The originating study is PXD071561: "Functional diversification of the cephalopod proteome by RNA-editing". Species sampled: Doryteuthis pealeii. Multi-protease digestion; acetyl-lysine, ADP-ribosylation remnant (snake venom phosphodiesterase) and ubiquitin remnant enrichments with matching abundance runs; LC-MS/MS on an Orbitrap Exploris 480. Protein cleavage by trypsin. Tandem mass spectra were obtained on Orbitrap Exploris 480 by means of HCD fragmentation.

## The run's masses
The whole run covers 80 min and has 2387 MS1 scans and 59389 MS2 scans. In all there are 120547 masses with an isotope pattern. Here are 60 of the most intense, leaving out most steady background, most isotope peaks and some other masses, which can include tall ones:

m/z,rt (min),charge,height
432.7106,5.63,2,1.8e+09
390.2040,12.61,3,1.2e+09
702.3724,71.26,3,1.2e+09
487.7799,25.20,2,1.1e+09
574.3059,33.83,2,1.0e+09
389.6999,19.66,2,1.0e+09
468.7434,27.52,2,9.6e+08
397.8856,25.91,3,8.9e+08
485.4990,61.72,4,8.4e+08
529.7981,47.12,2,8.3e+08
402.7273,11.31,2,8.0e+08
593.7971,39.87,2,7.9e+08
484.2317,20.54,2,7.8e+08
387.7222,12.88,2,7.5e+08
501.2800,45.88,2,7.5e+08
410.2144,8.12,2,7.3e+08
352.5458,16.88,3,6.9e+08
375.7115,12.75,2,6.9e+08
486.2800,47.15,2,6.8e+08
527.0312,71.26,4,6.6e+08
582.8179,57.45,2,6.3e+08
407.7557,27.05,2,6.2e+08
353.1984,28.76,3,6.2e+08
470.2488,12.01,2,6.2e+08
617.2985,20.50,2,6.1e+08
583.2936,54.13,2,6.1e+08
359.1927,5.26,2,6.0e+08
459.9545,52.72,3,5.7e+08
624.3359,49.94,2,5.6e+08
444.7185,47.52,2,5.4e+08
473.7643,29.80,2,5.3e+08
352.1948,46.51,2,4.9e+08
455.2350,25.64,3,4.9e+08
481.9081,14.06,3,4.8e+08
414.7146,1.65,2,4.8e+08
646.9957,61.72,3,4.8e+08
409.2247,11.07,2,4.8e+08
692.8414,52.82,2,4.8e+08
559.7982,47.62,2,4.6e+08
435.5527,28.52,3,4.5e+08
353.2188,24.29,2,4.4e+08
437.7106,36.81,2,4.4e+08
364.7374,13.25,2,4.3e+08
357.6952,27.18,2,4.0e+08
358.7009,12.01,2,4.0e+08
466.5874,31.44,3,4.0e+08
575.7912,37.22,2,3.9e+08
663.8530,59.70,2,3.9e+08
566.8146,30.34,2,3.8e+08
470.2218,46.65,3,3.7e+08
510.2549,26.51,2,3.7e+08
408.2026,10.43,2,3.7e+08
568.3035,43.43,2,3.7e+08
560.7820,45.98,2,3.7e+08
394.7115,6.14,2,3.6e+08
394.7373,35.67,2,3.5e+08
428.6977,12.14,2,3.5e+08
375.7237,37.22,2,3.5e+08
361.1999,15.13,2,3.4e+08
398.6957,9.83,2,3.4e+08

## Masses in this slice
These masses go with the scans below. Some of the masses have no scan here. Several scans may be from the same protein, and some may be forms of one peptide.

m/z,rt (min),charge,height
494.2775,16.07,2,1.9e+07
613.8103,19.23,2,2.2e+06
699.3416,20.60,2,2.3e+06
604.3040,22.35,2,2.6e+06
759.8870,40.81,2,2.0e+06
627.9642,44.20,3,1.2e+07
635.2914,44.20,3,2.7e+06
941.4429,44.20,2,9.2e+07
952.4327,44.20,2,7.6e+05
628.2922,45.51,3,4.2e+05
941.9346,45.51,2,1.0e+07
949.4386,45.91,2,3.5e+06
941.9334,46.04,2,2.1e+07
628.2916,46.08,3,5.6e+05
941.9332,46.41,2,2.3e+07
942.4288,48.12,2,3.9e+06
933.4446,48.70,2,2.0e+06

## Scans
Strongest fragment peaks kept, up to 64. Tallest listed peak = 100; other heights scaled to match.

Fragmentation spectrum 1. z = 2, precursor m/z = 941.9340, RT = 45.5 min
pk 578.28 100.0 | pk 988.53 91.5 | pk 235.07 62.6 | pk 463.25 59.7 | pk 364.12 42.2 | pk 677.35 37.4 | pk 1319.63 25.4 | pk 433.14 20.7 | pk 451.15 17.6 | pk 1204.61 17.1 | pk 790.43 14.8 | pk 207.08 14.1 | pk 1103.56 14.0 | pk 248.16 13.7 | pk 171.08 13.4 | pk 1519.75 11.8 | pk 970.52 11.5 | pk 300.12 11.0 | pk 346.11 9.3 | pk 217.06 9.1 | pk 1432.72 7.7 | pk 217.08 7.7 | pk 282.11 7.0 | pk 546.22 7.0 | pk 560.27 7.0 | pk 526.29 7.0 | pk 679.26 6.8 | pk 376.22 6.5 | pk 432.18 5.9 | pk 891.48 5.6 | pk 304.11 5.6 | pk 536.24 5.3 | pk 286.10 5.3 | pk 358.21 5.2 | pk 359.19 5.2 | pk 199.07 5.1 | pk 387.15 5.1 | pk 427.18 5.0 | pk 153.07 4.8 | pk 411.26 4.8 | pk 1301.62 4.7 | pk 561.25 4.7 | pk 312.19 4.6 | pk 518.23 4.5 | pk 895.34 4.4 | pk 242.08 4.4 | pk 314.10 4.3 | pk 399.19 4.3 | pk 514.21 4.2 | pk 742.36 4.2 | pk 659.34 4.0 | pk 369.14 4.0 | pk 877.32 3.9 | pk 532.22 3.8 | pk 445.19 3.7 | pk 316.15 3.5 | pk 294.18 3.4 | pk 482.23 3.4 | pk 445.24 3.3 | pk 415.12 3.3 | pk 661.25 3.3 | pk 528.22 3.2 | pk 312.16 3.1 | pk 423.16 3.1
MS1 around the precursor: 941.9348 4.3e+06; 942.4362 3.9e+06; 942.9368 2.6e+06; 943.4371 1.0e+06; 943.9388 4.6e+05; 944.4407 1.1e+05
Suggested sequence: M(ox)SESLDTDPTLVN(deam)SQTK, 99%
Protein: Rab3 (rab3, Q6BCV2, Doryteuthis pealeii)
Ions assigned:
- 171.08: b2-CH4SO
- 199.07: internal SE-H2O
- 207.08: a2
- 217.06: b2-H2O
- 217.08: internal SE
- 235.07: b2
- 248.16: y2
- 286.10: internal SES-H2O
- 294.18: internal PTL-H2O
- 300.12: b3-CH4SO
- 304.11: internal SES
- 312.19: internal PTL
- 316.15: internal SLD
- 346.11: b3-H2O
- 358.21: y3-H2O
- 359.19: y3-NH3
- 364.12: b3
- 376.22: y3
- 387.15: b4-CH4SO
- 411.26: internal PTLV
- 423.16: a4
- 432.18: internal N(deam)SQT
- 433.14: b4-H2O
- 445.19: internal ESLD
- 445.24: y4-H2O
- 451.15: b4
- 463.25: y4
- 526.29: internal PTLVN(deam)
- 546.22: b5-H2O
- 560.27: y5-H2O
- 561.25: y5-NH3
- 578.28: y5
- 659.34: y6-H2O
- 661.25: b6-H2O
- 677.35: y6
- 679.26: b6
- 790.43: y7
- 877.32: b8-H2O
- 891.48: y8
- 895.34: b8
- 970.52: y9-H2O
- 988.53: y9
- 1103.56: y10
- 1204.61: y11
- 1301.62: y12-H2O
- 1319.63: y12
- 1432.72: y13
- 1519.75: y14

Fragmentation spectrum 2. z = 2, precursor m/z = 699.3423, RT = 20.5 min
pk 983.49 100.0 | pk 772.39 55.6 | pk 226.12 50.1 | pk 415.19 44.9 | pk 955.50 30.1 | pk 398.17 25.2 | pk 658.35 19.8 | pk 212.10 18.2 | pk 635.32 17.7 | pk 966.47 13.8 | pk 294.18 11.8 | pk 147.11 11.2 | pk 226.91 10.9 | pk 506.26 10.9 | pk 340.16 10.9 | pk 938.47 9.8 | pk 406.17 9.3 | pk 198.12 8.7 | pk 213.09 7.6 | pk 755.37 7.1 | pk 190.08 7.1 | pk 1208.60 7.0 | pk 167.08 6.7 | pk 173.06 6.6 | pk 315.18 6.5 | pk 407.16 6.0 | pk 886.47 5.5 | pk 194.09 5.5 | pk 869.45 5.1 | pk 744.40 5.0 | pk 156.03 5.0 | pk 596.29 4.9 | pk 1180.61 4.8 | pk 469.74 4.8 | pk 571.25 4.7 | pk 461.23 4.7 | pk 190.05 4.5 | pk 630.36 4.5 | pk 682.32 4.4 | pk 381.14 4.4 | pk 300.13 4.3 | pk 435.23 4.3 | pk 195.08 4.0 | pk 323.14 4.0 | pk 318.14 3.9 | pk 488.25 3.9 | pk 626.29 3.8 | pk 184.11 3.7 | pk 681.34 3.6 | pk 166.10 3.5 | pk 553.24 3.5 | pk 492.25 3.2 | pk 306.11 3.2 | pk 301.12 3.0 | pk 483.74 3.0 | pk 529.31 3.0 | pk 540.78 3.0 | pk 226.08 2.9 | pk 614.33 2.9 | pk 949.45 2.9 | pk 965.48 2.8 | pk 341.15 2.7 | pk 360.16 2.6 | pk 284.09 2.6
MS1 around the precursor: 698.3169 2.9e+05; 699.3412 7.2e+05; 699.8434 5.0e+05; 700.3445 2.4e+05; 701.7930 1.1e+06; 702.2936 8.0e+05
Suggested sequence: GTRLTENPNPQNG, 99%
Protein: Rab3 (rab3, Q6BCV2, Doryteuthis pealeii)
Ions assigned:
- 173.06: y2-NH3
- 184.11: internal NP-CO
- 190.08: y2
- 198.12: internal PQ-CO
- 212.10: internal NP
- 226.12: internal PQ
- 300.13: y3-H2O
- 301.12: y3-NH3
- 315.18: b3
- 318.14: y3
- 323.14: internal ENP-H2O
- 340.16: internal NPQ
- 341.15: internal ENP
- 398.17: y4-NH3
- 415.19: y4
- 435.23: b8 2+
- 483.74: b9-NH3 2+
- 492.25: b9 2+
- 529.31: b5
- 540.78: b10 2+
- 596.29: b11-NH3 2+
- 626.29: y6
- 630.36: a6
- 658.35: b6
- 744.40: a7
- 755.37: b7-NH3
- 772.39: b7
- 869.45: b8
- 955.50: a9
- 965.48: b9-H2O
- 966.47: b9-NH3
- 983.49: b9
- 1180.61: a11
- 1208.60: b11

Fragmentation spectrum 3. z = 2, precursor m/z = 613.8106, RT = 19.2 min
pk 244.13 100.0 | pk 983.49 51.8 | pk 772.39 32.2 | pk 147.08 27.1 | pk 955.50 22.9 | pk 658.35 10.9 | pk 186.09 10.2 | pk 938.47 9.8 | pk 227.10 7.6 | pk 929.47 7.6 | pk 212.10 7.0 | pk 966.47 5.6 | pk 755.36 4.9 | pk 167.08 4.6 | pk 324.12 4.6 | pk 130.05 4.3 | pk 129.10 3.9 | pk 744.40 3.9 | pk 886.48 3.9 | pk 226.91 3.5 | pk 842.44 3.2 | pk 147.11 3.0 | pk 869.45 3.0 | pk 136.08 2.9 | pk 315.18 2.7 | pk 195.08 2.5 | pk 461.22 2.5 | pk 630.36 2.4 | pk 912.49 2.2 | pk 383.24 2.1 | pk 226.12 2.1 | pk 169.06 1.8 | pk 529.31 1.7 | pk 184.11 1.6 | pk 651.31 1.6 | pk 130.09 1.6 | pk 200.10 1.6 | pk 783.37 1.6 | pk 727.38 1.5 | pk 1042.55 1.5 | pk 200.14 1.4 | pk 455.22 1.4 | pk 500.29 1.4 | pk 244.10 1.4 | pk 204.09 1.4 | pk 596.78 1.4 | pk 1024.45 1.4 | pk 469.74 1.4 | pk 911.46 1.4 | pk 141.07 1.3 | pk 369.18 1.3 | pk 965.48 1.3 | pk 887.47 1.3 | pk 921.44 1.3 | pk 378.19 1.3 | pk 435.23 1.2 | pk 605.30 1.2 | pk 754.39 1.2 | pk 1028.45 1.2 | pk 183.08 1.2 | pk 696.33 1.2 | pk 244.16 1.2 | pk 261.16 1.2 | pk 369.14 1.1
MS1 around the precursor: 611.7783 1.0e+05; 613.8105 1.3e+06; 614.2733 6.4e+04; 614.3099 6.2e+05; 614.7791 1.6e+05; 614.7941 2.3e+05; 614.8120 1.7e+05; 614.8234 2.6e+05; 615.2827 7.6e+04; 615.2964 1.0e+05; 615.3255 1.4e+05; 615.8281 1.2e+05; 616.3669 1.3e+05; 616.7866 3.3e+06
Compared with scan 2, this peptide measures about 171.06 Da lighter. Shared peaks include that scan's b3, b5, b6, b7, b8, b8 2+ and b9. Moved by the same mass: that scan's y3 to 147.08 (y1 here), y4 to 244.13 (y2 here), y6 to 455.22 (y4 here).
Suggested sequence: GTRLTENPNPQ, 99%
Protein: Rab3 (rab3, Q6BCV2, Doryteuthis pealeii)
Ions assigned:
- 130.05: y1-NH3
- 141.07: b2-H2O
- 147.08: y1
- 184.11: internal NP-CO
- 212.10: internal NP
- 226.12: y2-H2O
- 227.10: y2-NH3
- 244.10: internal EN
- 244.13: y2
- 315.18: b3
- 378.19: b7-NH3 2+
- 435.23: b8 2+
- 455.22: y4
- 500.29: internal RLTE
- 529.31: b5
- 605.30: precursor-NH3 2+
- 630.36: a6
- 658.35: b6
- 744.40: a7
- 754.39: b7-H2O
- 755.36: b7-NH3
- 772.39: b7
- 869.45: b8
- 955.50: a9
- 965.48: b9-H2O
- 966.47: b9-NH3
- 983.49: b9

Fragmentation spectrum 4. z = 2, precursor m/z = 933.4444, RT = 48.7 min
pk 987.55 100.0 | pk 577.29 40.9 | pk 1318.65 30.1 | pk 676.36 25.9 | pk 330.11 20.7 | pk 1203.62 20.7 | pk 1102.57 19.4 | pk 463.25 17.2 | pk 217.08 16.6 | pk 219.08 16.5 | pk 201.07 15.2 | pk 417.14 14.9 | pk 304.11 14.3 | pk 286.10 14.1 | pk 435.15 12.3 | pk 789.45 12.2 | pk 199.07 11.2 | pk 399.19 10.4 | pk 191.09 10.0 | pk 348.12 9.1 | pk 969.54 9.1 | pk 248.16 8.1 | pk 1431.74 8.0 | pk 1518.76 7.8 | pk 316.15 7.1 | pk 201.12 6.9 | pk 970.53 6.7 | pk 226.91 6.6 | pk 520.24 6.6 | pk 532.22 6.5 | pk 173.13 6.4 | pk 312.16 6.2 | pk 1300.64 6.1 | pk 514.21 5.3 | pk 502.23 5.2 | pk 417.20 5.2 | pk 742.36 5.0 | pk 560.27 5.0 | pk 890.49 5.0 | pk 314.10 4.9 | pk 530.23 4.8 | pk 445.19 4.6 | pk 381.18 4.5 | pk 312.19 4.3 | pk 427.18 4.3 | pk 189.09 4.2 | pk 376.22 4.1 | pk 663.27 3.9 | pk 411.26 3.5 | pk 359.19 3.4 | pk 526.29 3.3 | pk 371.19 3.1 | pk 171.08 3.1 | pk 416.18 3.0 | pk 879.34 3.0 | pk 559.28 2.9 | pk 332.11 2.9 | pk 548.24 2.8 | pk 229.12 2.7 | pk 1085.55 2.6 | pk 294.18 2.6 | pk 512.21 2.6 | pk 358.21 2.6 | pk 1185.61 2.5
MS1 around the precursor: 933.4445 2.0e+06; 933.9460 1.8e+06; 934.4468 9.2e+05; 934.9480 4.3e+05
Against scan 1, this peptide measures about 16.98 Da lighter. Shared peaks include scan 1's y2, y3 and y4.
Suggested sequence: MSESLDTDPTLVNSQTK, 99%
Protein: Rab3 (rab3, Q6BCV2, Doryteuthis pealeii)
Ions assigned:
- 173.13: internal SL-CO
- 189.09: internal SE-CO
- 191.09: a2
- 199.07: internal SE-H2O
- 201.07: b2-H2O
- 201.12: internal SL
- 217.08: internal SE
- 219.08: b2
- 229.12: internal LD
- 248.16: y2
- 286.10: internal SES-H2O
- 294.18: internal PTL-H2O
- 304.11: internal SES
- 312.19: internal PTL
- 314.10: internal DTD-H2O
- 316.15: internal SLD
- 330.11: b3-H2O
- 332.11: internal DTD
- 348.12: b3
- 358.21: y3-H2O
- 359.19: y3-NH3
- 376.22: y3
- 411.26: internal PTLV
- 417.14: b4-H2O
- 417.20: internal SESL
- 435.15: b4
- 445.19: internal ESLD
- 463.25: y4
- 520.24: a5
- 530.23: b5-H2O
- 548.24: b5
- 559.28: y5-H2O
- 560.27: y5-NH3
- 577.29: y5
- 663.27: b6
- 676.36: y6
- 789.45: y7
- 879.34: b8
- 890.49: y8
- 969.54: y9-H2O
- 970.53: y9-NH3
- 987.55: y9
- 1085.55: y10-NH3
- 1102.57: y10
- 1185.61: y11-H2O
- 1203.62: y11
- 1300.64: y12-H2O
- 1318.65: y12
- 1431.74: y13
- 1518.76: y14

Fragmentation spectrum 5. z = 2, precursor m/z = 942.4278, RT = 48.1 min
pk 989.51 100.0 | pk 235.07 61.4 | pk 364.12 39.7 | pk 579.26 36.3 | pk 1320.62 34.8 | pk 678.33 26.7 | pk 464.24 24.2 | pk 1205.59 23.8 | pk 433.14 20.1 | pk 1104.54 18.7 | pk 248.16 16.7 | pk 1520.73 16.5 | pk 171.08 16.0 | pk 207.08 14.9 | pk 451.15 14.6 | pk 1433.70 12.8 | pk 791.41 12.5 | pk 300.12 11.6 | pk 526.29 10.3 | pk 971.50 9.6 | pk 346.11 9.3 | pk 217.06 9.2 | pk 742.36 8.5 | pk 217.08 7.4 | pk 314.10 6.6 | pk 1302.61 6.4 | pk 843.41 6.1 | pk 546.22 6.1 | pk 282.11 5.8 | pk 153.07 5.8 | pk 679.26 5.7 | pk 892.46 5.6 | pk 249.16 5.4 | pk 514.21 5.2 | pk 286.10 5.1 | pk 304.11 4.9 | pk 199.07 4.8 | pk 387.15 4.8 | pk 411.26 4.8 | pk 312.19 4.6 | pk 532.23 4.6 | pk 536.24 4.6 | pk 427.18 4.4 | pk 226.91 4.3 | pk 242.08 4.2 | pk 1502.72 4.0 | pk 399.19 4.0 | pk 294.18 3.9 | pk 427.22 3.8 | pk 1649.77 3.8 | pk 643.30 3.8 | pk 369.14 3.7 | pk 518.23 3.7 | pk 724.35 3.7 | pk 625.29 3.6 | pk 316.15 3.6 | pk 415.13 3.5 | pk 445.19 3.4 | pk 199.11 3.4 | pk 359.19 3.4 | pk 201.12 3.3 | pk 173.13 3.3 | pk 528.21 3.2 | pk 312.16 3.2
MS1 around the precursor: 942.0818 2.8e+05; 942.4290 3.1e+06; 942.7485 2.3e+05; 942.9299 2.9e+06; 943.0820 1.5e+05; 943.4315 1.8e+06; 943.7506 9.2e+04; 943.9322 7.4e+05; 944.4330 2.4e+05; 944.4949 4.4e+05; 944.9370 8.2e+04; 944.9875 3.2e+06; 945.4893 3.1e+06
Compared with scan 1, the neutral mass is about 0.99 Da heavier. Shared peaks include scan 1's b2, b3, b4, b6 and y2. Shifted by that mass: that scan's y4 to 464.24, y5 to 579.26, y6 to 678.33, y7 to 791.41, y8 to 892.46.
Suggested sequence: M(ox)SESLDTDPTLVN(deam)SQ(deam)TK, 99%
Protein: Rab3 (rab3, Q6BCV2, Doryteuthis pealeii)
Ions assigned:
- 171.08: b2-CH4SO
- 173.13: internal SL-CO
- 199.07: internal SE-H2O
- 199.11: internal PT
- 201.12: internal SL
- 207.08: a2
- 217.06: b2-H2O
- 217.08: internal SE
- 235.07: b2
- 248.16: y2
- 286.10: internal SES-H2O
- 294.18: internal PTL-H2O
- 300.12: b3-CH4SO
- 304.11: internal SES
- 312.19: internal PTL
- 316.15: internal SLD
- 346.11: b3-H2O
- 359.19: y3-H2O
- 364.12: b3
- 387.15: b4-CH4SO
- 411.26: internal PTLV
- 427.22: internal DPTL
- 433.14: b4-H2O
- 445.19: internal ESLD
- 451.15: b4
- 464.24: y4
- 526.29: internal PTLVN(deam)
- 546.22: b5-H2O
- 579.26: y5
- 678.33: y6
- 679.26: b6
- 791.41: y7
- 892.46: y8
- 971.50: y9-H2O
- 989.51: y9
- 1104.54: y10
- 1205.59: y11
- 1302.61: y12-H2O
- 1320.62: y12
- 1433.70: y13
- 1502.72: y14-H2O
- 1520.73: y14
- 1649.77: y15

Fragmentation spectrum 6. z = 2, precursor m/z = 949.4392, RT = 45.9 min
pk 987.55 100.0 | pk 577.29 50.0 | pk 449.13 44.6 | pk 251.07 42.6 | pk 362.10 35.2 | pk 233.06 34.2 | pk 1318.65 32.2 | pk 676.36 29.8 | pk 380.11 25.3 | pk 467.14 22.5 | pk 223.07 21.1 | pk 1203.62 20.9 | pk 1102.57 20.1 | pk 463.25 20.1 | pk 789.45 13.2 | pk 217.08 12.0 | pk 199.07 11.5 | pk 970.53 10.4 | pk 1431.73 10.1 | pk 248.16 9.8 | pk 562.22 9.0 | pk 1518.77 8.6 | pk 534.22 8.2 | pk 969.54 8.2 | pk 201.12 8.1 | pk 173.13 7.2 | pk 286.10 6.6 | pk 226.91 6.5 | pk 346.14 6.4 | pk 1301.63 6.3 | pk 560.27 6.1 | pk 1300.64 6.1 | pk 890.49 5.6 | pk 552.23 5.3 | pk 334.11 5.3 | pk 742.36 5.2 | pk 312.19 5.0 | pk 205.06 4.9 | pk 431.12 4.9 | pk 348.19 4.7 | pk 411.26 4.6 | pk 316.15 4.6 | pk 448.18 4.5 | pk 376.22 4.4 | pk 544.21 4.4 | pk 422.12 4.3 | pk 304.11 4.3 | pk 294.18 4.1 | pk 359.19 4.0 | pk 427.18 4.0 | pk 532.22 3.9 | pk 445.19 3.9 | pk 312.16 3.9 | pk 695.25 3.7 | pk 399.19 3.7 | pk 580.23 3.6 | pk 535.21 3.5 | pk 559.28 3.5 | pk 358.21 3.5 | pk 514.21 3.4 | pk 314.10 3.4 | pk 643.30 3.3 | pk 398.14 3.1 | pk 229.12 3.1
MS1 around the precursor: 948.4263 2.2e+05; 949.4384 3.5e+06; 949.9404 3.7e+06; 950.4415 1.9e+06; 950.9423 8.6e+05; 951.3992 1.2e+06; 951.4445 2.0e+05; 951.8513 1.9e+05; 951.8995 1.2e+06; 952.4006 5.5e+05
Against scan 4, this peptide measures about 31.99 Da heavier. Shared peaks include scan 4's y7, y8, y9, y10, y11, y12, y13 and y14. Moved by the same mass: that scan's b2 to 251.07, b3 to 380.11, b4 to 467.14, b5 to 580.23, b6 to 695.25.
Suggested sequence: M(diox)SESLDTDPTLVNSQTK, 85%
Protein: Rab3 (rab3, Q6BCV2, Doryteuthis pealeii)
Ions assigned:
- 173.13: internal SL-CO
- 199.07: internal SE-H2O
- 201.12: internal SL
- 217.08: internal SE
- 223.07: a2
- 229.12: internal LD
- 233.06: b2-H2O
- 248.16: y2
- 251.07: b2
- 286.10: internal SES-H2O
- 294.18: internal PTL-H2O
- 304.11: internal SES
- 312.19: internal PTL
- 316.15: internal SLD
- 358.21: y3-H2O
- 359.19: y3-NH3
- 362.10: b3-H2O
- 376.22: y3
- 380.11: b3
- 411.26: internal PTLV
- 445.19: internal ESLD
- 449.13: b4-H2O
- 463.25: y4
- 467.14: b4
- 552.23: a5
- 559.28: y5-H2O
- 560.27: y5-NH3
- 562.22: b5-H2O
- 577.29: y5
- 580.23: b5
- 676.36: y6
- 695.25: b6
- 789.45: y7
- 890.49: y8
- 969.54: y9-H2O
- 970.53: y9-NH3
- 987.55: y9
- 1102.57: y10
- 1203.62: y11
- 1300.64: y12-H2O
- 1301.63: y12-NH3
- 1318.65: y12
- 1431.73: y13
- 1518.77: y14

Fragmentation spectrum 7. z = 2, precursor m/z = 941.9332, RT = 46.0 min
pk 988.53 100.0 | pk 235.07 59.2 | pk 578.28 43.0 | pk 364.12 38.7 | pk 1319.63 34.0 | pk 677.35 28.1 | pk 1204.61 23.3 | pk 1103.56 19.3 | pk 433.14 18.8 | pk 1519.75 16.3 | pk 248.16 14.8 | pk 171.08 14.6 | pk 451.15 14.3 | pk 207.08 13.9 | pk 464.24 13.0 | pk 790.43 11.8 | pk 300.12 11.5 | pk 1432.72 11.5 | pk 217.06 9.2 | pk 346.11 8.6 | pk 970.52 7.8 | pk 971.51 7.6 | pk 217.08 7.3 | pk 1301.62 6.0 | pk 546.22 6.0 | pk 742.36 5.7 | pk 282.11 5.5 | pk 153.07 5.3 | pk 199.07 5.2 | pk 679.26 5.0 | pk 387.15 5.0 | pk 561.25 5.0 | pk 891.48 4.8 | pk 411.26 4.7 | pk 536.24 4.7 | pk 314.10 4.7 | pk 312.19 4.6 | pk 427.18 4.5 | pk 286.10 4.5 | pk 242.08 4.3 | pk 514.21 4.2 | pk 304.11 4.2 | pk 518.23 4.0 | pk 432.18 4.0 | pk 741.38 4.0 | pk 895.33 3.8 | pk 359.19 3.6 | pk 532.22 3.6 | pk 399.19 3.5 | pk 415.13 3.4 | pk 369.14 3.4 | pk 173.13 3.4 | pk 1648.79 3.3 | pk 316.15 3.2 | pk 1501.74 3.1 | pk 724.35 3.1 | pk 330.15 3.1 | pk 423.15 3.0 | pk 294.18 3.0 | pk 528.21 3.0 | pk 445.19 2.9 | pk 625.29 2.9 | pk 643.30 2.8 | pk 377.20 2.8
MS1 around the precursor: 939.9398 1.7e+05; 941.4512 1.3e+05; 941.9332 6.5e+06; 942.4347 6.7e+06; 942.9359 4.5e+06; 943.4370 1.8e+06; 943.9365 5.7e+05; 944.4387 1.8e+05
Same precursor as scan 1. A modification may sit on another residue here, which would move the fragments between the two sites. Recurring here: that scan's y7, y8, y9, y10, y11, y12, y13 and y14.
Suggested sequence: M(ox)SESLDTDPTLVNSQ(deam)TK, 99%
Protein: Rab3 (rab3, Q6BCV2, Doryteuthis pealeii)
Ions assigned:
- 171.08: b2-CH4SO
- 199.07: internal SE-H2O
- 207.08: a2
- 217.06: b2-H2O
- 217.08: internal SE
- 235.07: b2
- 248.16: y2
- 286.10: internal SES-H2O
- 294.18: internal PTL-H2O
- 300.12: b3-CH4SO
- 304.11: internal SES
- 312.19: internal PTL
- 316.15: internal SLD
- 346.11: b3-H2O
- 359.19: y3-H2O
- 364.12: b3
- 377.20: y3
- 387.15: b4-CH4SO
- 411.26: internal PTLV
- 423.15: a4
- 433.14: b4-H2O
- 445.19: internal ESLD
- 451.15: b4
- 464.24: y4
- 546.22: b5-H2O
- 561.25: y5-NH3
- 578.28: y5
- 677.35: y6
- 679.26: b6
- 790.43: y7
- 891.48: y8
- 895.33: b8
- 970.52: y9-H2O
- 971.51: y9-NH3
- 988.53: y9
- 1103.56: y10
- 1204.61: y11
- 1301.62: y12-H2O
- 1319.63: y12
- 1432.72: y13
- 1501.74: y14-H2O
- 1519.75: y14
- 1648.79: y15

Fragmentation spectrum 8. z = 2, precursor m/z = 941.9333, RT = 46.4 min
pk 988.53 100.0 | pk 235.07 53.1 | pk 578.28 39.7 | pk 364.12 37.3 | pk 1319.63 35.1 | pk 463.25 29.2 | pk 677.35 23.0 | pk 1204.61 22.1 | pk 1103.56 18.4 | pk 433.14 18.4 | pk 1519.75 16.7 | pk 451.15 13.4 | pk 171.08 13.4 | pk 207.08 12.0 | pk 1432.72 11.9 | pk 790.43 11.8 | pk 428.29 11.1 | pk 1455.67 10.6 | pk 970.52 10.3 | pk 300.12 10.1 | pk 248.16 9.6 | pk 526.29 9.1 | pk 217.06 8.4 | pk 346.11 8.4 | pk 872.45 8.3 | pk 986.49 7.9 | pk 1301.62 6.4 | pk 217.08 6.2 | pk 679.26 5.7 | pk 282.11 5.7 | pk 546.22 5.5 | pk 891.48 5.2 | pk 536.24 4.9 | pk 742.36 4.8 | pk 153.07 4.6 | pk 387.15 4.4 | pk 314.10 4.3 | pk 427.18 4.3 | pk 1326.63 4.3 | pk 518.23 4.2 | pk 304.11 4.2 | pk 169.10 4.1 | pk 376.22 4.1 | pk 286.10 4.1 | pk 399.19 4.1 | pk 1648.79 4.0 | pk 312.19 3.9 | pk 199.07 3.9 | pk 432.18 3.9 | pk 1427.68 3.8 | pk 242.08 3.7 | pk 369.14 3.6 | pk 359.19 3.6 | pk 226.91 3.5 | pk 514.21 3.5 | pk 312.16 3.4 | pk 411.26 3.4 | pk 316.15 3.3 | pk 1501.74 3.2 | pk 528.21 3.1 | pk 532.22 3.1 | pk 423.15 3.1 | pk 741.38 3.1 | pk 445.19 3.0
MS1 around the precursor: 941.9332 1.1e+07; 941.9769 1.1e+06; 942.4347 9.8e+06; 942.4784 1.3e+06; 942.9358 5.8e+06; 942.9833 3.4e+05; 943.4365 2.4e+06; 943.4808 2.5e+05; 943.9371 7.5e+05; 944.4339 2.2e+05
The same precursor as scan 7 and at about the same time. A modification may sit on another residue here, which would move the fragments between the two sites. Recurring here: scan 7's y8, y9, y10, y11, y12, y13, y14 and y15.
Suggested sequence: M(ox)SESLDTDPTLVN(deam)SQTK, 99%
Protein: Rab3 (rab3, Q6BCV2, Doryteuthis pealeii)
Ions assigned:
- 171.08: b2-CH4SO
- 199.07: internal SE-H2O
- 207.08: a2
- 217.06: b2-H2O
- 217.08: internal SE
- 235.07: b2
- 248.16: y2
- 286.10: internal SES-H2O
- 300.12: b3-CH4SO
- 304.11: internal SES
- 312.19: internal PTL
- 316.15: internal SLD
- 346.11: b3-H2O
- 359.19: y3-NH3
- 364.12: b3
- 376.22: y3
- 387.15: b4-CH4SO
- 411.26: internal PTLV
- 423.15: a4
- 433.14: b4-H2O
- 445.19: internal ESLD
- 451.15: b4
- 463.25: y4
- 526.29: internal PTLVN(deam)
- 546.22: b5-H2O
- 578.28: y5
- 677.35: y6
- 679.26: b6
- 790.43: y7
- 891.48: y8
- 970.52: y9-H2O
- 988.53: y9
- 1103.56: y10
- 1204.61: y11
- 1301.62: y12-H2O
- 1319.63: y12
- 1432.72: y13
- 1501.74: y14-H2O
- 1519.75: y14
- 1648.79: y15

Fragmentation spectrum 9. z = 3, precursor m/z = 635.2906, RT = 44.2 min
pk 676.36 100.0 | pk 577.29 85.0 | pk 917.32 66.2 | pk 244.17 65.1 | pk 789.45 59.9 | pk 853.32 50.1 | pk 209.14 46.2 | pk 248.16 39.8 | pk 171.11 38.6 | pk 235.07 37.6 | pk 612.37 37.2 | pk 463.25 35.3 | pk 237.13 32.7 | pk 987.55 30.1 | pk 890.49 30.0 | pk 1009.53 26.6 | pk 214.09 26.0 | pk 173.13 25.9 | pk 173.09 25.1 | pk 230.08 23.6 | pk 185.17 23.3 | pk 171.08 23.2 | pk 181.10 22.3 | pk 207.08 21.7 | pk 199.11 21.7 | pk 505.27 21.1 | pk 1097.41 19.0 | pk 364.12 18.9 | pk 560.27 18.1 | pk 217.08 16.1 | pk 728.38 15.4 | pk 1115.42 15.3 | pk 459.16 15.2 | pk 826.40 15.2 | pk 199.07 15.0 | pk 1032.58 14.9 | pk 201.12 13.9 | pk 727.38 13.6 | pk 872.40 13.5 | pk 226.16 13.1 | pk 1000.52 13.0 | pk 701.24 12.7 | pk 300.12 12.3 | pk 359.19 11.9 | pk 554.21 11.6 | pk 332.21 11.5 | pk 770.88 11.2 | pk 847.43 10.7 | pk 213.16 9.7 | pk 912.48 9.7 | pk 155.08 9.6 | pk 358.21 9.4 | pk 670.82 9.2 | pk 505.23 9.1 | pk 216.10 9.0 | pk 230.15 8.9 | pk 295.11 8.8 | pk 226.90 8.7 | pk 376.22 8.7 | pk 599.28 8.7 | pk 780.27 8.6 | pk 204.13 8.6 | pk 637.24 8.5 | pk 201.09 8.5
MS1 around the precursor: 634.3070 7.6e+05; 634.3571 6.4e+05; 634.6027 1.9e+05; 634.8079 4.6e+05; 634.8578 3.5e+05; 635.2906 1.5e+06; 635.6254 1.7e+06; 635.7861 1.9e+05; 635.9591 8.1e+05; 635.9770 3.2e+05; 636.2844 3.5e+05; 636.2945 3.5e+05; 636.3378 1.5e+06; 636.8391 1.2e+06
Against scan 5, this peptide measures about 20.01 Da heavier. The peaks in common include that scan's b2, b3 and y2.
Suggested sequence: M(ox)SESLDTDPTLVNSQTK, carrying a sodium ion in place of a proton (+21.982 Da) at an undetermined site, 90%
Protein: Rab3 (rab3, Q6BCV2, Doryteuthis pealeii)
Ions assigned:
- 171.08: b2-CH4SO
- 171.11: internal PT-CO
- 173.13: internal SL-CO
- 181.10: internal PT-H2O
- 185.17: internal LV-CO
- 199.07: internal SE-H2O
- 199.11: internal PT
- 201.12: internal SL
- 207.08: a2
- 213.16: internal LV
- 216.10: internal SQ
- 217.08: internal SE
- 230.15: y2-H2O
- 235.07: b2
- 248.16: y2
- 300.12: b3-CH4SO
- 358.21: y3-H2O
- 359.19: y3-NH3
- 364.12: b3
- 376.22: y3
- 463.25: y4
- 560.27: y5-NH3
- 577.29: y5
- 670.82: y12 2+
- 676.36: y6
- 770.88: y14 2+
- 789.45: y7
- 853.32: b8-CH4SO
- 890.49: y8
- 917.32: b8
- 987.55: y9
- 1097.41: b10-H2O
- 1115.42: b10

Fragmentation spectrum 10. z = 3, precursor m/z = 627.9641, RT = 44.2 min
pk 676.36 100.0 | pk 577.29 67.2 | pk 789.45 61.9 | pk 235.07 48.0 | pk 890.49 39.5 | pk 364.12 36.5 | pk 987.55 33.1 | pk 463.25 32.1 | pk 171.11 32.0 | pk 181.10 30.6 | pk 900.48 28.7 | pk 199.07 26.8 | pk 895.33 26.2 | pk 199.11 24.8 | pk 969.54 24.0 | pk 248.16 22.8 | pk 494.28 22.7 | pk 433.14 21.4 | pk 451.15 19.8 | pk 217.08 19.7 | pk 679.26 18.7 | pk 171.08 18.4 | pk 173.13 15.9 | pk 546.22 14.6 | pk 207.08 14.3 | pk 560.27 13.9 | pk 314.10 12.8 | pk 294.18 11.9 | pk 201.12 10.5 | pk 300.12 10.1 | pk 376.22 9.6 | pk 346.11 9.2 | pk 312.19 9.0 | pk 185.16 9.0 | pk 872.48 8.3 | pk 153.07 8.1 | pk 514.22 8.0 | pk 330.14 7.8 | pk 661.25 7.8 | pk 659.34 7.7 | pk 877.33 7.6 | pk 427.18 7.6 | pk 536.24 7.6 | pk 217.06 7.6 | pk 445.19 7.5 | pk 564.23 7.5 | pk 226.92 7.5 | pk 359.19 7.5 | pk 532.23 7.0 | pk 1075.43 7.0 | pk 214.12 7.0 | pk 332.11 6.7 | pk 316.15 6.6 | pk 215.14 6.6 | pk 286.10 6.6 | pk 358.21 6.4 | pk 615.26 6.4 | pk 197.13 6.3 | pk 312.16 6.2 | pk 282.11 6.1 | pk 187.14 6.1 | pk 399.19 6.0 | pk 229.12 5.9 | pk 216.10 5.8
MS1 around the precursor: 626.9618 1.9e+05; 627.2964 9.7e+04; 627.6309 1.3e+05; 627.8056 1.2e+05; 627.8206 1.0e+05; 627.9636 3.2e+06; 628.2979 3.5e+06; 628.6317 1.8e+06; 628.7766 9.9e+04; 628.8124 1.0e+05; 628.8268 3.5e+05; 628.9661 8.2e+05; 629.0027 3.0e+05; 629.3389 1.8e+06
Compared with scan 7, the neutral mass is about 0.98 Da lighter. The peaks in common include scan 7's b2, b3, b4, b6, b8 and y2. Moved by the same mass: scan 7's y3 to 376.22, y4 to 463.25, y5 to 577.29, y6 to 676.36, y7 to 789.45.
Suggested sequence: M(ox)SESLDTDPTLVNSQTK, 99%
Protein: Rab3 (rab3, Q6BCV2, Doryteuthis pealeii)
Ions assigned:
- 171.08: b2-CH4SO
- 171.11: internal PT-CO
- 173.13: internal SL-CO
- 181.10: internal PT-H2O
- 187.14: internal TL-CO
- 197.13: internal TL-H2O
- 199.07: internal SE-H2O
- 199.11: internal PT
- 201.12: internal SL
- 207.08: a2
- 214.12: internal VN
- 215.14: internal TL
- 216.10: internal SQ
- 217.06: b2-H2O
- 217.08: internal SE
- 229.12: internal LD
- 235.07: b2
- 248.16: y2
- 294.18: internal PTL-H2O
- 300.12: b3-CH4SO
- 312.19: internal PTL
- 314.10: internal DTD-H2O
- 316.15: internal SLD
- 330.14: internal NSQ
- 332.11: internal DTD
- 346.11: b3-H2O
- 358.21: y3-H2O
- 359.19: y3-NH3
- 364.12: b3
- 376.22: y3
- 433.14: b4-H2O
- 445.19: internal ESLD
- 451.15: b4
- 463.25: y4
- 494.28: y9 2+
- 536.24: a5
- 546.22: b5-H2O
- 560.27: y5-NH3
- 564.23: b5
- 577.29: y5
- 615.26: b6-CH4SO
- 659.34: y6-NH3
- 661.25: b6-H2O
- 676.36: y6
- 679.26: b6
- 789.45: y7
- 872.48: y8-H2O
- 877.33: b8-H2O
- 890.49: y8
- 895.33: b8
- 969.54: y9-H2O
- 987.55: y9
- 1075.43: b10-H2O

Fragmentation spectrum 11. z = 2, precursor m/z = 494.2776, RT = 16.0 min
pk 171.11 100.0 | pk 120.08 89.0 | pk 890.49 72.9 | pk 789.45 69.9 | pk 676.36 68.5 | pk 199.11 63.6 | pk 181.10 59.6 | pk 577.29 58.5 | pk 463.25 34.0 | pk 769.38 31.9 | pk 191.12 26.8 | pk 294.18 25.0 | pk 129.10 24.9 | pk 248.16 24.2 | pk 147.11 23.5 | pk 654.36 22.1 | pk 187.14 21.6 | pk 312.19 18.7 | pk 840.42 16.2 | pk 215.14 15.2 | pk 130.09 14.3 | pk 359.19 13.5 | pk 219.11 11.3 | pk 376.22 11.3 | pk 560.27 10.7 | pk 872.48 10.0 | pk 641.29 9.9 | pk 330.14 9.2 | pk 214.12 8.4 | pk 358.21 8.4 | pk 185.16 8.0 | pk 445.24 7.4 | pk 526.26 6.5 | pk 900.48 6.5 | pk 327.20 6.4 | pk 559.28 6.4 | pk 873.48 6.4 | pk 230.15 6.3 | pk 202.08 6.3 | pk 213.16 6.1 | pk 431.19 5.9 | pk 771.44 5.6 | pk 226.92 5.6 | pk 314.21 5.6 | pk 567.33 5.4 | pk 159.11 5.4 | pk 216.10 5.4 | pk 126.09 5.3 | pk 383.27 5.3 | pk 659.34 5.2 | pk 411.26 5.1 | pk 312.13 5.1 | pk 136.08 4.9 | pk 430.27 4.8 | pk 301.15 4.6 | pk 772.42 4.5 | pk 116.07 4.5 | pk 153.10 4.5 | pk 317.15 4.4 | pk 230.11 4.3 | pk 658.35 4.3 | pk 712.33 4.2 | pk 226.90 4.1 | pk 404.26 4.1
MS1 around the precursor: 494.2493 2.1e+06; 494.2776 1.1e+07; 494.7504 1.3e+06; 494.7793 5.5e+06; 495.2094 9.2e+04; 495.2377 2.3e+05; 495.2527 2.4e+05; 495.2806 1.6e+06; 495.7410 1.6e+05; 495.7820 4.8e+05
Relative to scan 4, this peptide measures about 878.33 Da lighter. Shared peaks include scan 4's y2, y3, y4, y5, y6, y7 and y8.
Suggested sequence: PTLVNSQTK, 99%
Protein: Rab3 (rab3, Q6BCV2, Doryteuthis pealeii)
Ions assigned:
- 129.10: y1-H2O
- 130.09: y1-NH3
- 147.11: y1
- 171.11: a2
- 181.10: b2-H2O
- 185.16: internal LV-CO
- 187.14: internal TL-CO
- 199.11: b2
- 202.08: internal NS
- 213.16: internal LV
- 214.12: internal VN
- 215.14: internal TL
- 216.10: internal SQ
- 230.11: internal QT
- 230.15: y2-H2O
- 248.16: y2
- 294.18: b3-H2O
- 301.15: internal VNS
- 312.13: internal NSQ-H2O
- 312.19: b3
- 314.21: internal TLV
- 317.15: internal SQT
- 327.20: internal LVN
- 330.14: internal NSQ
- 358.21: y3-H2O
- 359.19: y3-NH3
- 376.22: y3
- 383.27: a4
- 411.26: b4
- 431.19: internal NSQT
- 445.24: y4-H2O
- 463.25: y4
- 559.28: y5-H2O
- 560.27: y5-NH3
- 577.29: y5
- 658.35: y6-H2O
- 659.34: y6-NH3
- 676.36: y6
- 771.44: y7-H2O
- 772.42: y7-NH3
- 789.45: y7
- 872.48: y8-H2O
- 873.48: y8-NH3
- 890.49: y8

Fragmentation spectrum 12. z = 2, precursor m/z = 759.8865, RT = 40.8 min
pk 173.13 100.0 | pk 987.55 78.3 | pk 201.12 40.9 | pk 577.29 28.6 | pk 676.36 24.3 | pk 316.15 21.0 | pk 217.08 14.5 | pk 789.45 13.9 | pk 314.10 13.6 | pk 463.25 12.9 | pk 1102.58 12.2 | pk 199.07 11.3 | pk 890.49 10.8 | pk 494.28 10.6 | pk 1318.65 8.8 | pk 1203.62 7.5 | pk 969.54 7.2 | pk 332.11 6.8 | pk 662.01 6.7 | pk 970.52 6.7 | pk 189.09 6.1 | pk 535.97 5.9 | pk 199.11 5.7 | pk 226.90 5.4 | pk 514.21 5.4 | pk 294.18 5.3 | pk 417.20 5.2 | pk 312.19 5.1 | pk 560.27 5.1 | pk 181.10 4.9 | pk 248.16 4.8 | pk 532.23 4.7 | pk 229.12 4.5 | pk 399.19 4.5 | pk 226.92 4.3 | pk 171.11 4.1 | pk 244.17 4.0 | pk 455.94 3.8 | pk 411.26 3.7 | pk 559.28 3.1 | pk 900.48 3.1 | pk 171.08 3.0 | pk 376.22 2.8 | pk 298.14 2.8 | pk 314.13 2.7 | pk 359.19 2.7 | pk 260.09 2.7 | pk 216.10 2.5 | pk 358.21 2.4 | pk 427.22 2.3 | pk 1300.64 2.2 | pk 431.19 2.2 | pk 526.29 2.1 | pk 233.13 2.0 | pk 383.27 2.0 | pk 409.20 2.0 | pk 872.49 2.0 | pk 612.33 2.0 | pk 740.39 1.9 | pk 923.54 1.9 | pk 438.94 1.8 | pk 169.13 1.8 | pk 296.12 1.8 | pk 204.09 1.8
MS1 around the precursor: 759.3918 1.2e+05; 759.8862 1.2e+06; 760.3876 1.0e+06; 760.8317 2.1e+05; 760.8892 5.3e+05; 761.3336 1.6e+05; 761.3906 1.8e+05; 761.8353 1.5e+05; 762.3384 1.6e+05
Relative to scan 4, the neutral mass is about 347.12 Da lighter. Recurring here: scan 4's y5, y6, y7, y8, y9, y10, y11 and y12. Moved by the same mass: that scan's b5 to 201.12 (b2 here), b6 to 316.15 (b3 here), b8 to 532.23 (b5 here).
Suggested sequence: SLDTDPTLVNSQTK, 99%
Protein: Rab3 (rab3, Q6BCV2, Doryteuthis pealeii)
Ions assigned:
- 171.11: internal PT-CO
- 173.13: a2
- 181.10: internal PT-H2O
- 189.09: internal DT-CO
- 199.07: internal DT-H2O
- 199.11: internal PT
- 201.12: b2
- 216.10: internal SQ
- 217.08: internal DT
- 229.12: internal LD
- 248.16: y2
- 294.18: internal PTL-H2O
- 296.12: internal TDP-H2O
- 298.14: b3-H2O
- 312.19: internal PTL
- 314.10: internal DTD-H2O
- 314.13: internal TDP
- 316.15: b3
- 332.11: internal DTD
- 358.21: y3-H2O
- 359.19: y3-NH3
- 376.22: y3
- 399.19: b4-H2O
- 411.26: internal PTLV
- 417.20: b4
- 427.22: internal DPTL
- 431.19: internal NSQT
- 463.25: y4
- 494.28: y9 2+
- 514.21: b5-H2O
- 532.23: b5
- 559.28: y5-H2O
- 560.27: y5-NH3
- 577.29: y5
- 612.33: internal PTLVNS
- 676.36: y6
- 789.45: y7
- 872.49: y8-H2O
- 890.49: y8
- 969.54: y9-H2O
- 970.52: y9-NH3
- 987.55: y9
- 1102.58: y10
- 1203.62: y11
- 1300.64: y12-H2O
- 1318.65: y12

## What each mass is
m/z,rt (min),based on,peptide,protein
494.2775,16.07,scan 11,PTLVNSQTK,rab3
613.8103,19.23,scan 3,GTRLTENPNPQ,rab3
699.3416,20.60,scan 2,GTRLTENPNPQNG,rab3
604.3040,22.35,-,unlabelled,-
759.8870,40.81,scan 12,SLDTDPTLVNSQTK,rab3
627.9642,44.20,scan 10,M(ox)SESLDTDPTLVNSQTK,rab3
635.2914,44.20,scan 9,"M(ox)SESLDTDPTLVNSQTK plus a sodium ion in place of a proton (+21.982 Da), site not determined",rab3
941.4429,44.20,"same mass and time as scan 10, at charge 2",M(ox)SESLDTDPTLVNSQTK,rab3
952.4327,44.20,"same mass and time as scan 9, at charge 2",M(ox)SESLDTDPTLVNSQTK with a sodium ion in place of a proton (+21.982 Da) (unlocalised),rab3
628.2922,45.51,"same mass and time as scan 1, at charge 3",M(ox)SESLDTDPTLVN(deam)SQTK,rab3
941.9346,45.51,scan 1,M(ox)SESLDTDPTLVN(deam)SQTK,rab3
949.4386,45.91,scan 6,M(diox)SESLDTDPTLVNSQTK,rab3
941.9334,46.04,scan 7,M(ox)SESLDTDPTLVNSQ(deam)TK,rab3
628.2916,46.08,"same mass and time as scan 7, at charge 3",M(ox)SESLDTDPTLVNSQ(deam)TK,rab3
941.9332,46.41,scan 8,M(ox)SESLDTDPTLVN(deam)SQTK,rab3
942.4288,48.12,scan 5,M(ox)SESLDTDPTLVN(deam)SQ(deam)TK,rab3
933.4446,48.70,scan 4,MSESLDTDPTLVNSQTK,rab3

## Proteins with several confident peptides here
- Scans 1, 2, 3, 4, 5, 6, 7, 8, 9, 10, 11 and 12: 5 peptides of Rab3 (rab3, Q6BCV2, Doryteuthis pealeii). These scans cover residues 187-216 of its 220 residues.